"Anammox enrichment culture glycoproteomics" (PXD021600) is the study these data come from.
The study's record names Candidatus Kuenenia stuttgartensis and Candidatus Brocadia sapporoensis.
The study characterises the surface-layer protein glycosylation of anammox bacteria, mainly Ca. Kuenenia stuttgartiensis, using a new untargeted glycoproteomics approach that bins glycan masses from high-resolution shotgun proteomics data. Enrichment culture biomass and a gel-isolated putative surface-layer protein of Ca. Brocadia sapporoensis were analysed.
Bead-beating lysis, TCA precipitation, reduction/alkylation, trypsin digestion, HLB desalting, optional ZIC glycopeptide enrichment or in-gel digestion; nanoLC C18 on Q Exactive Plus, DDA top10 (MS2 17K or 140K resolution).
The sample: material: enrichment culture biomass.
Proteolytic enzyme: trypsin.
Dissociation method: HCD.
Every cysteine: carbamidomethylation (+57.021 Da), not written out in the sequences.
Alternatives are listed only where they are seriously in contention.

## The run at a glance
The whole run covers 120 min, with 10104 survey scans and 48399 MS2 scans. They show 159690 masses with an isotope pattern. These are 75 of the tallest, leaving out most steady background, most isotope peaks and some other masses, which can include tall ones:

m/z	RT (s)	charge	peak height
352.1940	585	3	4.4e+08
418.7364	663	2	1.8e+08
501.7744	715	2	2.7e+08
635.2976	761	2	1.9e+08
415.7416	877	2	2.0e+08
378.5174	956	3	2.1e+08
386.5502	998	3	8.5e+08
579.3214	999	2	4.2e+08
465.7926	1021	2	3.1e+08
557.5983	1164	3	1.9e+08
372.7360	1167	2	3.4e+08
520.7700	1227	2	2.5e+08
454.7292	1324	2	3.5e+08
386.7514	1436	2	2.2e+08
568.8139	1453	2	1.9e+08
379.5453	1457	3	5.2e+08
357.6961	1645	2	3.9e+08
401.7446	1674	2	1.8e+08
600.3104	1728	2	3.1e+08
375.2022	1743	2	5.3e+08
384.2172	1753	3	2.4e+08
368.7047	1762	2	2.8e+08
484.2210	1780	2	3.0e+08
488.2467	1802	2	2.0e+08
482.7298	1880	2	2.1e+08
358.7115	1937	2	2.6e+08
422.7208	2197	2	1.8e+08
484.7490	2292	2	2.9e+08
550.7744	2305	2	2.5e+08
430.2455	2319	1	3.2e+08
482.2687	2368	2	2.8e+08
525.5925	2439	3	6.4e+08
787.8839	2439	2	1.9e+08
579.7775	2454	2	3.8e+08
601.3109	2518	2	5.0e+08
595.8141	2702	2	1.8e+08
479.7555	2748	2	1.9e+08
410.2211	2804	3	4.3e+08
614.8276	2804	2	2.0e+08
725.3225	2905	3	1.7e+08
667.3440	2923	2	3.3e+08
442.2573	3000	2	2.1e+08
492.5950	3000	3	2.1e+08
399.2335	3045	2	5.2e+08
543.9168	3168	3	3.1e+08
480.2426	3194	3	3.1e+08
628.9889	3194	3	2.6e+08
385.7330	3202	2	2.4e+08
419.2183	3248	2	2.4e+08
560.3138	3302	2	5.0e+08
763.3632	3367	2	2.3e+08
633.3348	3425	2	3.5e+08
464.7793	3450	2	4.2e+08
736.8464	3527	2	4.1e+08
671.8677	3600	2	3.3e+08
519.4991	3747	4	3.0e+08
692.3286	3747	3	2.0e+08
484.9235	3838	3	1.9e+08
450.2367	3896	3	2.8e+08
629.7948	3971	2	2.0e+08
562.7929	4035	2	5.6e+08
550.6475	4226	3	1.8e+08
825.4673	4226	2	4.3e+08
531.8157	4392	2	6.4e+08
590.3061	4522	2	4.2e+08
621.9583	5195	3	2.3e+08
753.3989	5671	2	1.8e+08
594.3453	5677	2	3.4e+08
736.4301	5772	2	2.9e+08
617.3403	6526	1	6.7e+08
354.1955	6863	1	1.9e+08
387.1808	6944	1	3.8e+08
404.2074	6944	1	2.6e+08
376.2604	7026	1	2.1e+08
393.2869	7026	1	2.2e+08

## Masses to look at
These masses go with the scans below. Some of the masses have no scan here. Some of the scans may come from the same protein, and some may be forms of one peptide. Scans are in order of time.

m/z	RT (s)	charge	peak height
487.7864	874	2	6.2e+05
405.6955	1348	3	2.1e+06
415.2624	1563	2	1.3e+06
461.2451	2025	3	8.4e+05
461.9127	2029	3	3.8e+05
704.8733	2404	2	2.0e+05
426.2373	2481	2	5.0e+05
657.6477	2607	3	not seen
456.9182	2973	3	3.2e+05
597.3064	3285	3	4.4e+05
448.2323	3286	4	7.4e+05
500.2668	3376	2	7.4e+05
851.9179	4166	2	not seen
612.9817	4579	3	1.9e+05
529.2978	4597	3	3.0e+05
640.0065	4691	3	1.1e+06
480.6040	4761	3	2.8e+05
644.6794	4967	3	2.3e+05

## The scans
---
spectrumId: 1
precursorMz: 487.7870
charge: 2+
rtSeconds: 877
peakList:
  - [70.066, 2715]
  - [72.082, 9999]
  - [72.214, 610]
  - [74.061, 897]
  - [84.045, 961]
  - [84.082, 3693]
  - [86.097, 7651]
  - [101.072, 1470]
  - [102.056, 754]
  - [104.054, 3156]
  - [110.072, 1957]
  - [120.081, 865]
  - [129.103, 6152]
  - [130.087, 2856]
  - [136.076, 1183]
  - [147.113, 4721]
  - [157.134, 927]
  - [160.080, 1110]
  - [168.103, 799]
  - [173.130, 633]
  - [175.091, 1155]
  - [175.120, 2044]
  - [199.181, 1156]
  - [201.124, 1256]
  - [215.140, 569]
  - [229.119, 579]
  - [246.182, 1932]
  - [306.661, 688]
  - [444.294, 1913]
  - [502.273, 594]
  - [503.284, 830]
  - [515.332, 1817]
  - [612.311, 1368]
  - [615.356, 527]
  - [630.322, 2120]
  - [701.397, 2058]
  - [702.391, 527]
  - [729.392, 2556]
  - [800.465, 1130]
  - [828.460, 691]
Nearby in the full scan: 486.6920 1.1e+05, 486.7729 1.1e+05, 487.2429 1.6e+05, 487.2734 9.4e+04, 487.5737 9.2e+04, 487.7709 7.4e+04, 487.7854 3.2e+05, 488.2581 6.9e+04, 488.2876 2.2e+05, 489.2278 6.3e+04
Likeliest peptide: RGDTLSVVK [70%]
Matched peaks: y1 = 147.113, y2 = 246.182, b6 = 630.322, b7 = 729.392, b8 = 828.460, y1-H2O = 129.103, y1-NH3 = 130.087, b6-H2O = 612.311, b6-H2O(2+) = 306.661, a7 = 701.397, a8 = 800.465, int. LS-CO = 173.130, int. LS = 201.124, int. TL = 215.140, imm(V) = 72.082, imm(T) = 74.061, imm(K-NH3) = 84.082, imm(L/I) = 86.097

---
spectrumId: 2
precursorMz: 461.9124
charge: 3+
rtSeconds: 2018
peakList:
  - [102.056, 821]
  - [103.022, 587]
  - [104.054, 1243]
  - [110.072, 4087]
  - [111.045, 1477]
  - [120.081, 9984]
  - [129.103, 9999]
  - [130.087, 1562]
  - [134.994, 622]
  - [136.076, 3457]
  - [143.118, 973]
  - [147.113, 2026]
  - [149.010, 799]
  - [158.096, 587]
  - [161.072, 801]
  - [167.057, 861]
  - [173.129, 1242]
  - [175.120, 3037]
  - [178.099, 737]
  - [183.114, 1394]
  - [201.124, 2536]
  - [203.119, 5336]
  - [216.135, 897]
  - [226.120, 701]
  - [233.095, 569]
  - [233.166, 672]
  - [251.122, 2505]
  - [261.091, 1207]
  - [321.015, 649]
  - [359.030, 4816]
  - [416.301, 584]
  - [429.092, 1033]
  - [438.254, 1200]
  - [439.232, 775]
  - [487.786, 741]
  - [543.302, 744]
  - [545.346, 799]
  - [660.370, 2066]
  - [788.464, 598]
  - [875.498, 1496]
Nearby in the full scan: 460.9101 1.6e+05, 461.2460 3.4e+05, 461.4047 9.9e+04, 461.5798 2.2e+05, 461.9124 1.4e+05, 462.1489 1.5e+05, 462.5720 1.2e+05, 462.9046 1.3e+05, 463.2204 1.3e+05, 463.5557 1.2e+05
Likeliest peptide: FMEVSKDELKR selected as M+2 [99%]
Matched peaks: y1 = 175.120, y3 = 416.301, y4 = 545.346, y5 = 660.370, y6 = 788.464, y7 = 875.498, y7(2+) = 438.254, y8(2+) = 487.786, y9-H2O(2+) = 543.302, a2 = 251.122, imm(E) = 102.056, imm(M) = 104.054, imm(F) = 120.081

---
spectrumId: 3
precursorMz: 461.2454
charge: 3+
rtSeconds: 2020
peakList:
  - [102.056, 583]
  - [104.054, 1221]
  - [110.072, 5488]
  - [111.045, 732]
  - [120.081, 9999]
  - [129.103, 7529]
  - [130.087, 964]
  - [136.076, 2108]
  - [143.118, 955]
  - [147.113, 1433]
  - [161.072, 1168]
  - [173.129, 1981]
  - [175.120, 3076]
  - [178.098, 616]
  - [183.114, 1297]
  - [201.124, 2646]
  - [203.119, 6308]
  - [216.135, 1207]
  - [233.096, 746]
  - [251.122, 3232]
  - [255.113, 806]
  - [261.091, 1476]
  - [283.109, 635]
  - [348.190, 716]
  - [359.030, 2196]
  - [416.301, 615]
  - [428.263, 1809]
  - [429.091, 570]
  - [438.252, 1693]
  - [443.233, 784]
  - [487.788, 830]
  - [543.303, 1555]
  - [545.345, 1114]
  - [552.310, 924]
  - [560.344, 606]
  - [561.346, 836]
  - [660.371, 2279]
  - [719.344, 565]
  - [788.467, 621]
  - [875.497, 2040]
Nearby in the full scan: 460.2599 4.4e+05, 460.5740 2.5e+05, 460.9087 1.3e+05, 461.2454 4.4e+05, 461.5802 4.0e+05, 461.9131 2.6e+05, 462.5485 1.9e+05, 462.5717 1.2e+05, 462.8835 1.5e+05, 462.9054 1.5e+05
Likeliest peptide: FMEVSKDELKR [99%]
Matched peaks: y1 = 175.120, y3 = 416.301, y4 = 545.345, y5 = 660.371, y6 = 788.467, y7 = 875.497, y7(2+) = 438.252, y8(2+) = 487.788, y9(2+) = 552.310, y9-H2O(2+) = 543.303, a2 = 251.122, imm(E) = 102.056, imm(M) = 104.054, imm(F) = 120.081

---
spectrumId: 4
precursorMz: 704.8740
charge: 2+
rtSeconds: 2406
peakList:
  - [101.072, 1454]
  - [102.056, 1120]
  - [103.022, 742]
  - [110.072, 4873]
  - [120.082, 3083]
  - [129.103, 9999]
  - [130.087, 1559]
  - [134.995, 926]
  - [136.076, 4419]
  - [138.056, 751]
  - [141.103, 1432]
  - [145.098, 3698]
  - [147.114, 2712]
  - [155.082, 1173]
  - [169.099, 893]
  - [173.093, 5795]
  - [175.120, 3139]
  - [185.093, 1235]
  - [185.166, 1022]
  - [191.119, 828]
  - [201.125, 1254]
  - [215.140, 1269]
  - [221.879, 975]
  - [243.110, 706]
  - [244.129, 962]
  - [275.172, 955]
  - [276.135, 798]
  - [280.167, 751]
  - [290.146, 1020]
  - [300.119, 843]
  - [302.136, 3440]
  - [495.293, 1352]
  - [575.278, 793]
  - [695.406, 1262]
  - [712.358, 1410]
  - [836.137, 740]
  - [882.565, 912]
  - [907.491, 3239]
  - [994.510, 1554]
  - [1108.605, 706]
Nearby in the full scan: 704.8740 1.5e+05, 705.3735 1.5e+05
Likeliest peptide: TAELSPDSIYGKK [95%]
Matched peaks: y1 = 147.114, y4 = 495.293, y6 = 695.406, y8 = 907.491, b2 = 173.093, b3 = 302.136, y1-H2O = 129.103, y1-NH3 = 130.087, b2-H2O = 155.082, a2 = 145.098, int. SPD = 300.119, imm(E) = 102.056, imm(Y) = 136.076

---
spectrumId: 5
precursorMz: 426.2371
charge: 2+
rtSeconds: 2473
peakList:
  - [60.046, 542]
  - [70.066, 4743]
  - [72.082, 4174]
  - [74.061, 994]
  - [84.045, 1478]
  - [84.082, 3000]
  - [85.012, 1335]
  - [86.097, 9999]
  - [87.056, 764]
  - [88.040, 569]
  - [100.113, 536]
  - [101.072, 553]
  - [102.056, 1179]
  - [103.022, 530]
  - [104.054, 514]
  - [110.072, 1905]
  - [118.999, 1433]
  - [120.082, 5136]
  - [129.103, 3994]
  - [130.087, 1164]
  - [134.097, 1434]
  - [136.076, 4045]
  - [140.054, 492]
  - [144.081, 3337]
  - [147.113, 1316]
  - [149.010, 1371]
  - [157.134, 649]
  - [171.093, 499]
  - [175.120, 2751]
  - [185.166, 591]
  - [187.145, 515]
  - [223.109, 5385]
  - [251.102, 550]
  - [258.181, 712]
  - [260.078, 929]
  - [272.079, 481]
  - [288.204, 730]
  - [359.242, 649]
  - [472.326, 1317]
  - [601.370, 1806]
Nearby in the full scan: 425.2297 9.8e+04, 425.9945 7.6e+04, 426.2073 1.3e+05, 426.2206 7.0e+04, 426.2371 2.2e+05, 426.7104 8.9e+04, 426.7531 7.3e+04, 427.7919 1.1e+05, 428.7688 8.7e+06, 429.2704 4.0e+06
Likeliest peptide: SYEIALR [80%]
Matched peaks: y1 = 175.120, y2 = 288.204, y3 = 359.242, y4 = 472.326, y5 = 601.370, b2 = 251.102, a1 = 60.046, a2 = 223.109, imm(E-H2O) = 84.045, imm(L/I) = 86.097, imm(E) = 102.056, imm(Y) = 136.076

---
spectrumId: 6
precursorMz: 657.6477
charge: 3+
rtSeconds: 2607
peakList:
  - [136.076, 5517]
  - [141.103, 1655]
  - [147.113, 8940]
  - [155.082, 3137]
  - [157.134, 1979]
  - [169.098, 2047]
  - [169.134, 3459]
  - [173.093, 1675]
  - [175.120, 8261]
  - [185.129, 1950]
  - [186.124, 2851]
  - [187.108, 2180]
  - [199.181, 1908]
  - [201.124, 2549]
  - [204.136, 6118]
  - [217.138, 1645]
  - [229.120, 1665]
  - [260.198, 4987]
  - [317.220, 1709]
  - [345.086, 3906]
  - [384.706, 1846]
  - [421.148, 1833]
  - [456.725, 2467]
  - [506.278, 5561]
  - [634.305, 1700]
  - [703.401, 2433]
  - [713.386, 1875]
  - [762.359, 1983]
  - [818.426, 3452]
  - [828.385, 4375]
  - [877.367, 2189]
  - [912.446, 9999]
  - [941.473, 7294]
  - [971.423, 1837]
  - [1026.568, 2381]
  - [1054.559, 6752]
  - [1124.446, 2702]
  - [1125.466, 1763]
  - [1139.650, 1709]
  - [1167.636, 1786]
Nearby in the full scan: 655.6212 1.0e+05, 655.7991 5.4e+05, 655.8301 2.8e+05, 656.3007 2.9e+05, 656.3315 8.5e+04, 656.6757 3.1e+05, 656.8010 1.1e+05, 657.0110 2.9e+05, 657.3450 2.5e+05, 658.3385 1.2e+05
Likeliest peptide: EGHDISVIDKDQNMVDR [90%]
Matched peaks: y1 = 175.120, y5 = 634.305, y6 = 762.359, y7 = 877.367, y16-H2O(2+) = 912.446, b4-H2O = 421.148

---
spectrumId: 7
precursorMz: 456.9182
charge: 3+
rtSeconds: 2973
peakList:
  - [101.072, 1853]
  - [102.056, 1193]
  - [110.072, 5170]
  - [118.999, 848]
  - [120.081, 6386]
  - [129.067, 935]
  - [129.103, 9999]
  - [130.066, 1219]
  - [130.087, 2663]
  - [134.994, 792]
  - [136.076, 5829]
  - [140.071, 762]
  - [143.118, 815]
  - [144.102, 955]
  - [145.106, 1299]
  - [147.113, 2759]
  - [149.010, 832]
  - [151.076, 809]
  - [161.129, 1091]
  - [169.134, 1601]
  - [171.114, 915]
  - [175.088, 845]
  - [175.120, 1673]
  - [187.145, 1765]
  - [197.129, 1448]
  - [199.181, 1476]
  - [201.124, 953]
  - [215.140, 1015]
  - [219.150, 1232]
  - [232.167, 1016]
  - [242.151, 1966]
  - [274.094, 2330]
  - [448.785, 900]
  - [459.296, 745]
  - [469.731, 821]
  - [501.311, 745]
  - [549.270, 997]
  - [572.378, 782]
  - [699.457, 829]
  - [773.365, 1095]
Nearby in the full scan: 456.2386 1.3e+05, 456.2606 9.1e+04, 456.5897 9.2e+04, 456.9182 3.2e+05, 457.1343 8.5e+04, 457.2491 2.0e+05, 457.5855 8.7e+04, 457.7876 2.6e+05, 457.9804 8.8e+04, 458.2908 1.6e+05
Likeliest peptide: GAIIGAISHN[Deamidated]GVMK [70%]
Matched peaks: y1 = 147.113, y5 = 549.270, y7 = 773.365, b2 = 129.067, b3 = 242.151, y1-H2O = 129.103, y1-NH3 = 130.087, a2 = 101.072, imm(H) = 110.072

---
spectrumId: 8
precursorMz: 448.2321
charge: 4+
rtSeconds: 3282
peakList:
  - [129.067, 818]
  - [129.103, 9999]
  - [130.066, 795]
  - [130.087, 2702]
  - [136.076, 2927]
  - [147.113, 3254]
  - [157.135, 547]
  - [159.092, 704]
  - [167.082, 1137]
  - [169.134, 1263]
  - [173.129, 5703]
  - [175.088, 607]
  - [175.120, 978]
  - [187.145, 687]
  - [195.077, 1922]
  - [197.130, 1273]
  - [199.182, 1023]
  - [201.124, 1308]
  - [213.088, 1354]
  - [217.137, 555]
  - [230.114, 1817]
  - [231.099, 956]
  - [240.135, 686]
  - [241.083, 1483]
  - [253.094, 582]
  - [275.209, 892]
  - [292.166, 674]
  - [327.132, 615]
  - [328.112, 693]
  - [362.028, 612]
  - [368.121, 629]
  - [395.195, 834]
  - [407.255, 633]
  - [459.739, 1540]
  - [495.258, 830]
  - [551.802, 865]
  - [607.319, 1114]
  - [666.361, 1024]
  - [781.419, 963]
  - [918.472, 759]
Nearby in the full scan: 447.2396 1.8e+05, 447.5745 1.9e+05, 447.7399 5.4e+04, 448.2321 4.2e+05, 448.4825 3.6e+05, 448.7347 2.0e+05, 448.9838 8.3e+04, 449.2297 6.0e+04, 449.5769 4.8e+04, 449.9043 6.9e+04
Likeliest peptide: EESITQLAHDDLYKK [99%]
Matched peaks: y1 = 147.113, y2 = 275.209, y6 = 781.419, y7 = 918.472, y7(2+) = 459.739, y8(2+) = 495.258, y9(2+) = 551.802, y11(2+) = 666.361, y1-H2O = 129.103, y1-NH3 = 130.087, y10-NH3(2+) = 607.319, b2-H2O = 241.083, b3-H2O = 328.112, a2 = 231.099, int. HDD = 368.121, imm(Y) = 136.076

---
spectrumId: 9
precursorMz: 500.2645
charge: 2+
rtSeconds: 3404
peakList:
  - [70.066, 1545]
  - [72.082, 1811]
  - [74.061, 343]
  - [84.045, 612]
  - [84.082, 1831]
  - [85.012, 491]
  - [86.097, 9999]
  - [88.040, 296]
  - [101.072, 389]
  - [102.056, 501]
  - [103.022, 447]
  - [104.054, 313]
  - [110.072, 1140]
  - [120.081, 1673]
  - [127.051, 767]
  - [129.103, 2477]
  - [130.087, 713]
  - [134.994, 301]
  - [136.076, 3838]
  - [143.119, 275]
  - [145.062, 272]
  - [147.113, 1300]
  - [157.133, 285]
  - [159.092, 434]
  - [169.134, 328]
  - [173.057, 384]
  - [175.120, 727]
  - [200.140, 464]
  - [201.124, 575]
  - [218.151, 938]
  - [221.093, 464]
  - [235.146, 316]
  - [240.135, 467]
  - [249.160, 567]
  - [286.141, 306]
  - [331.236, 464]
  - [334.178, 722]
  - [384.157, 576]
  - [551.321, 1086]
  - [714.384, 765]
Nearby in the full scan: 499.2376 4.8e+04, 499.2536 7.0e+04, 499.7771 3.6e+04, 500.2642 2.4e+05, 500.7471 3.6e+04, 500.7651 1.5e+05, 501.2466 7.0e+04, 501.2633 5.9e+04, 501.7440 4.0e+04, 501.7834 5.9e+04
Likeliest peptide: GDLYGYLAK [99%]
Matched peaks: y1 = 147.113, y2 = 218.151, y3 = 331.236, y5 = 551.321, y6 = 714.384, b2 = 173.057, b3 = 286.141, y1-H2O = 129.103, y1-NH3 = 130.087, y2-H2O = 200.140, y2-NH3 = 201.124, a2 = 145.062, int. YG = 221.093, int. LYG = 334.178, int. YGY = 384.157, imm(K-NH3) = 84.082, imm(L/I) = 86.097, imm(D) = 88.040, imm(Y) = 136.076

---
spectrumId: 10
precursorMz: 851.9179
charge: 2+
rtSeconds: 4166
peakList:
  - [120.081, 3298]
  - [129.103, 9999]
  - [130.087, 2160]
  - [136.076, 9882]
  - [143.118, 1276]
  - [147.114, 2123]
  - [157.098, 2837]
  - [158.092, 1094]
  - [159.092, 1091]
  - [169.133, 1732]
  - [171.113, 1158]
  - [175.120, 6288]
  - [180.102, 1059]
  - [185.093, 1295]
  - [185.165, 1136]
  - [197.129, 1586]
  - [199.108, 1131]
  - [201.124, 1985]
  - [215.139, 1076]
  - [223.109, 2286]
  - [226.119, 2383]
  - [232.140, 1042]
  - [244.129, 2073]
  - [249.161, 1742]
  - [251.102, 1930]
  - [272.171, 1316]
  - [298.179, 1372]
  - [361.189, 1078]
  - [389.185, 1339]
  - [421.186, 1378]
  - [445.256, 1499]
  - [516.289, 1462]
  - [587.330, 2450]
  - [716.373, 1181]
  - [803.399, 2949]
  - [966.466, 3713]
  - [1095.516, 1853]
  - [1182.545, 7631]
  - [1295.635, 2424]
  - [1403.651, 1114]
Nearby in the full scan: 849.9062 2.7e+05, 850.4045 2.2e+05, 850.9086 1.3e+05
Likeliest peptide: GVSYLSEYSEAAGNVR selected as M+1 [99%]
Matched peaks: y1 = 175.120, y4 = 445.256, y5 = 516.289, y6 = 587.330, y7 = 716.373, y8 = 803.399, y9 = 966.466, y10 = 1095.516, y11 = 1182.545, y12 = 1295.635, b2 = 157.098, b3 = 244.129, y1-NH3 = 158.092, b3-H2O = 226.119, b4-H2O = 389.185, a2 = 129.103, int. LS = 201.124, int. SY-CO = 223.109, int. SY = 251.102, imm(Y) = 136.076

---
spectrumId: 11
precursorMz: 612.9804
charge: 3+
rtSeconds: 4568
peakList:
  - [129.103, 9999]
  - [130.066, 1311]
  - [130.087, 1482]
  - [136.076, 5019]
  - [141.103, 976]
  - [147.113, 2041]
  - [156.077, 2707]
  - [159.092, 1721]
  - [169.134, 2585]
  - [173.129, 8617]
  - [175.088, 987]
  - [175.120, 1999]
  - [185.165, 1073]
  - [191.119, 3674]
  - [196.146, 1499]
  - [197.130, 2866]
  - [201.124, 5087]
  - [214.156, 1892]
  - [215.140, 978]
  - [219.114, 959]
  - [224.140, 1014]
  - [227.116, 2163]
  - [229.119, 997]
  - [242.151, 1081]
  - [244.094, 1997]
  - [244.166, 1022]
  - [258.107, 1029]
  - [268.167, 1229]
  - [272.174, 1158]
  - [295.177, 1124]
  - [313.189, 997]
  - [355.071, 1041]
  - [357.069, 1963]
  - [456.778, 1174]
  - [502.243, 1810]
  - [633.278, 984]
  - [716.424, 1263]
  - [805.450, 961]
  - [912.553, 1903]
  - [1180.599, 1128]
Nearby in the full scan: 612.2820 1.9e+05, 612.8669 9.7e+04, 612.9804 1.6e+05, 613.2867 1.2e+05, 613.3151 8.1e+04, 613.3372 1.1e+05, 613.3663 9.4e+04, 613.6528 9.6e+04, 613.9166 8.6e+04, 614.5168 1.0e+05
Likeliest peptide: AFFYKPDYPEGYIVK [75%]
Matched peaks: y1 = 147.113, y7 = 805.450, y10 = 1180.599, b2 = 219.114, y1-H2O = 129.103, y1-NH3 = 130.087, a2 = 191.119, imm(Y) = 136.076

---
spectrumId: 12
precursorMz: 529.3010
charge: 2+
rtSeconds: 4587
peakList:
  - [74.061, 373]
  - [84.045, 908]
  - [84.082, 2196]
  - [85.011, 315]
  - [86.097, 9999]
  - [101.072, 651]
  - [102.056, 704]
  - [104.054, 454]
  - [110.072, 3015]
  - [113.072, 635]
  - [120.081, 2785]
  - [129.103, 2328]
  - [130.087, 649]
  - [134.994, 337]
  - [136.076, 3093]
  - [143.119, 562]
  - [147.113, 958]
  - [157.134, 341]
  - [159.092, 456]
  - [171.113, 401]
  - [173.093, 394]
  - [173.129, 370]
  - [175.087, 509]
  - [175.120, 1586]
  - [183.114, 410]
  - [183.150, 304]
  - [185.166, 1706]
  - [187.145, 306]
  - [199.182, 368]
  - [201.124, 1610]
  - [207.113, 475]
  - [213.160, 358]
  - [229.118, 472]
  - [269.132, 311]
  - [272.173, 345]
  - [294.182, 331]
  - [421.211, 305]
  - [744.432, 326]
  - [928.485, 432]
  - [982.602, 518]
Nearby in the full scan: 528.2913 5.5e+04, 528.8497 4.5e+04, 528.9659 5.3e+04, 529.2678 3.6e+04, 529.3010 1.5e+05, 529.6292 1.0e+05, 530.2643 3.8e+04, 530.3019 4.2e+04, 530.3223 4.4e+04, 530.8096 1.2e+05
Likeliest peptide: unknown

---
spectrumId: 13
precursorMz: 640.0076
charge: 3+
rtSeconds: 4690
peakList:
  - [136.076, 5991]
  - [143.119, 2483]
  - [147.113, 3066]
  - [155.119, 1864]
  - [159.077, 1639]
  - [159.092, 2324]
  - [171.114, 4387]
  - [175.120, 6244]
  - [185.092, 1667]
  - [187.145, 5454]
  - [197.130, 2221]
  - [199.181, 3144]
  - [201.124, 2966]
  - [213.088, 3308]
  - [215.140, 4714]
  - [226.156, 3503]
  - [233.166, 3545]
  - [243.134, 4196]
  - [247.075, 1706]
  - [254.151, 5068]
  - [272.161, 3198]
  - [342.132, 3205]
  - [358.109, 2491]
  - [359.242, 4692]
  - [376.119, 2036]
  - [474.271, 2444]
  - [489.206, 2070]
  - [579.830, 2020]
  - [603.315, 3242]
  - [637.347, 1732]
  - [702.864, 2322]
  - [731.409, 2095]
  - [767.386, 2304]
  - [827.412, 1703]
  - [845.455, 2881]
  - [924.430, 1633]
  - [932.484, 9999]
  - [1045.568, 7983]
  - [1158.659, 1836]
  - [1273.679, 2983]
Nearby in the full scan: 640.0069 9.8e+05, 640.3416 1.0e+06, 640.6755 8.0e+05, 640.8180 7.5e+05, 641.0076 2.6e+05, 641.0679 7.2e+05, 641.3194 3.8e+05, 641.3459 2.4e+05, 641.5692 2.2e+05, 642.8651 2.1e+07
Likeliest peptide: IGTLEMDILSNKEDAIR [99%]
Matched peaks: y1 = 175.120, y3 = 359.242, y4 = 474.271, y5 = 603.315, y6 = 731.409, y7 = 845.455, y8 = 932.484, y9 = 1045.568, y10 = 1158.659, y10(2+) = 579.830, y11 = 1273.679, y11(2+) = 637.347, y12(2+) = 702.864, y13(2+) = 767.386, b2 = 171.114, b3 = 272.161, b3-H2O = 254.151, a2 = 143.119, int. GT = 159.077, int. TL-CO = 187.145, int. TL-H2O = 197.130, int. LS = 201.124, int. TL = 215.140, int. LE = 243.134, int. MD = 247.075, int. EMD-H2O = 358.109, int. EMD = 376.119, int. LEMD = 489.206

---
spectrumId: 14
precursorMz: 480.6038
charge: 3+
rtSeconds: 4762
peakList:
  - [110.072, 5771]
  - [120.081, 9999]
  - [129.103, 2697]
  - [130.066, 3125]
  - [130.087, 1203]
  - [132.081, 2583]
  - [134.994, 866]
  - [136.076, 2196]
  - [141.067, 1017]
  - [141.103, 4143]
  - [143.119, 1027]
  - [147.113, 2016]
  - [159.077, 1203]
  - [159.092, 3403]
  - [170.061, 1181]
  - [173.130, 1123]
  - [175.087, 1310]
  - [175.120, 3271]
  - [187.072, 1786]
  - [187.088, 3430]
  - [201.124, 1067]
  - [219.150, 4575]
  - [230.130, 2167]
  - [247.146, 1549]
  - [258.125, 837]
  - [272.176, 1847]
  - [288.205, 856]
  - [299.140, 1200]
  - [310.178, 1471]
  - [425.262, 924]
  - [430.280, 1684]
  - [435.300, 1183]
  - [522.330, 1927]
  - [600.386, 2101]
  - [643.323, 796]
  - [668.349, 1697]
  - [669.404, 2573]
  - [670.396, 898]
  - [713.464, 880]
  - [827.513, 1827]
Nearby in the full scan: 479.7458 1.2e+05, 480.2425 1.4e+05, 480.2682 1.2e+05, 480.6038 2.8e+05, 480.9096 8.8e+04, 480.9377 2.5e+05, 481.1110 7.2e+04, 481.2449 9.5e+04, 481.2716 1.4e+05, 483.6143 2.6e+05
Likeliest peptide: AWAFHNLGIAALR [98%]
Matched peaks: y1 = 175.120, y2 = 288.205, y4 = 430.280, y6 = 600.386, y7 = 713.464, y8 = 827.513, b2 = 258.125, a2 = 230.130, imm(H) = 110.072, imm(F) = 120.081, imm(W) = 159.092

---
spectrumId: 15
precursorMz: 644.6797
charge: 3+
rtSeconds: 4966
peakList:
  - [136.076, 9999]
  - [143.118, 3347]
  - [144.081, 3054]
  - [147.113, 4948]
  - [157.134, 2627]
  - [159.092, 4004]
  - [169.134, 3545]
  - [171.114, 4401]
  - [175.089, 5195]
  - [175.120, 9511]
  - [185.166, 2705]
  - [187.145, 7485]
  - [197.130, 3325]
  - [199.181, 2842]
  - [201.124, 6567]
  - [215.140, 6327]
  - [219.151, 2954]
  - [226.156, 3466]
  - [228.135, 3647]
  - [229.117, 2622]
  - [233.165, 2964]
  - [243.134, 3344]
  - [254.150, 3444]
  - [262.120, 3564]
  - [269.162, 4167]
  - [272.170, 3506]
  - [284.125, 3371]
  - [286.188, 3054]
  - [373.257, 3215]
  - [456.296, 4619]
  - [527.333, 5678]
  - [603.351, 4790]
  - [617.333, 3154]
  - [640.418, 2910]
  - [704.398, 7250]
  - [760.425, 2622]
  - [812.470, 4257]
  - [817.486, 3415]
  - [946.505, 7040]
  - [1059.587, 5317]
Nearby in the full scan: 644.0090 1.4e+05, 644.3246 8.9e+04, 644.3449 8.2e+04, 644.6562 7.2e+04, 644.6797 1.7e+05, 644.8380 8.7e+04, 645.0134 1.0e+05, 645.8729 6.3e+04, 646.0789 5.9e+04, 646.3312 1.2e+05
Likeliest peptide: IGTLEMDILSNKE[Methyl]DAIR [20%]; alternatively IGTLEMDILSNKED[Methyl]AIR [10%]
Matched peaks, assuming the first: y1 = 175.120, y5 = 617.333, y8 = 946.505, y9 = 1059.587, b2 = 171.114, b3-H2O = 254.150, a2 = 143.118

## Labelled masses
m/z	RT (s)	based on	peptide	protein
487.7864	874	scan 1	RGDTLSVVK (uncertain)	trkA, if the peptide is right
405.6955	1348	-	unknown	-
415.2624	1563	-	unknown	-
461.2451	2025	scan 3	FMEVSKDELKR	Tetratricopeptide repeat protein (Q1Q269)
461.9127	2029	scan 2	FMEVSKDELKR selected as M+2	Tetratricopeptide repeat protein (Q1Q269)
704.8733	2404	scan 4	TAELSPDSIYGKK	Tetratricopeptide repeat protein (Q1Q269)
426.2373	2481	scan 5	SYEIALR (uncertain)	Tetratricopeptide repeat protein (Q1Q269), if the peptide is right
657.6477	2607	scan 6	EGHDISVIDKDQNMVDR	trkA
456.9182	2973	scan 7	GAIIGAISHN[Deamidated]GVMK (uncertain)	trkA, if the peptide is right
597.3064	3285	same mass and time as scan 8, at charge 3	EESITQLAHDDLYKK	Tetratricopeptide repeat protein (Q1Q269)
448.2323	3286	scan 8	EESITQLAHDDLYKK	Tetratricopeptide repeat protein (Q1Q269)
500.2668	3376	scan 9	GDLYGYLAK	Tetratricopeptide repeat protein (Q1Q269)
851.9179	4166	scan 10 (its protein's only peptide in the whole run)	GVSYLSEYSEAAGNVR selected as M+1	Uncharacterized protein (Q1Q439) (rests on one peptide)
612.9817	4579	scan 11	AFFYKPDYPEGYIVK (uncertain)	Tetratricopeptide repeat protein (Q1Q269), if the peptide is right
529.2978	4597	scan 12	unknown	-
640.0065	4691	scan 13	IGTLEMDILSNKEDAIR	Tetratricopeptide repeat protein (Q1Q269)
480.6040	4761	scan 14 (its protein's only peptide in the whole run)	AWAFHNLGIAALR	Uncharacterized protein (Q1Q439) (rests on one peptide)
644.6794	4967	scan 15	IGTLEMDILSNKE[Methyl]DAIR (only a guess)	Tetratricopeptide repeat protein (Q1Q269), if the peptide is right

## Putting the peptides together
- Scans 2, 3, 4, 8, 9 and 13: 5 peptides of Tetratricopeptide repeat protein (KsCSTR_17640, Q1Q269, Kuenenia stuttgartiensis). These scans cover residues 28-42, 62-72, 154-162, 221-237 and 242-254 of its 263 residues. Scans 5, 11 and 15 may belong here too.
- Scans 10 and 14: 2 peptides of Uncharacterized protein (KsCSTR_25100, Q1Q439, Kuenenia stuttgartiensis). These scans cover residues 101-116 and 179-191 of its 229 residues.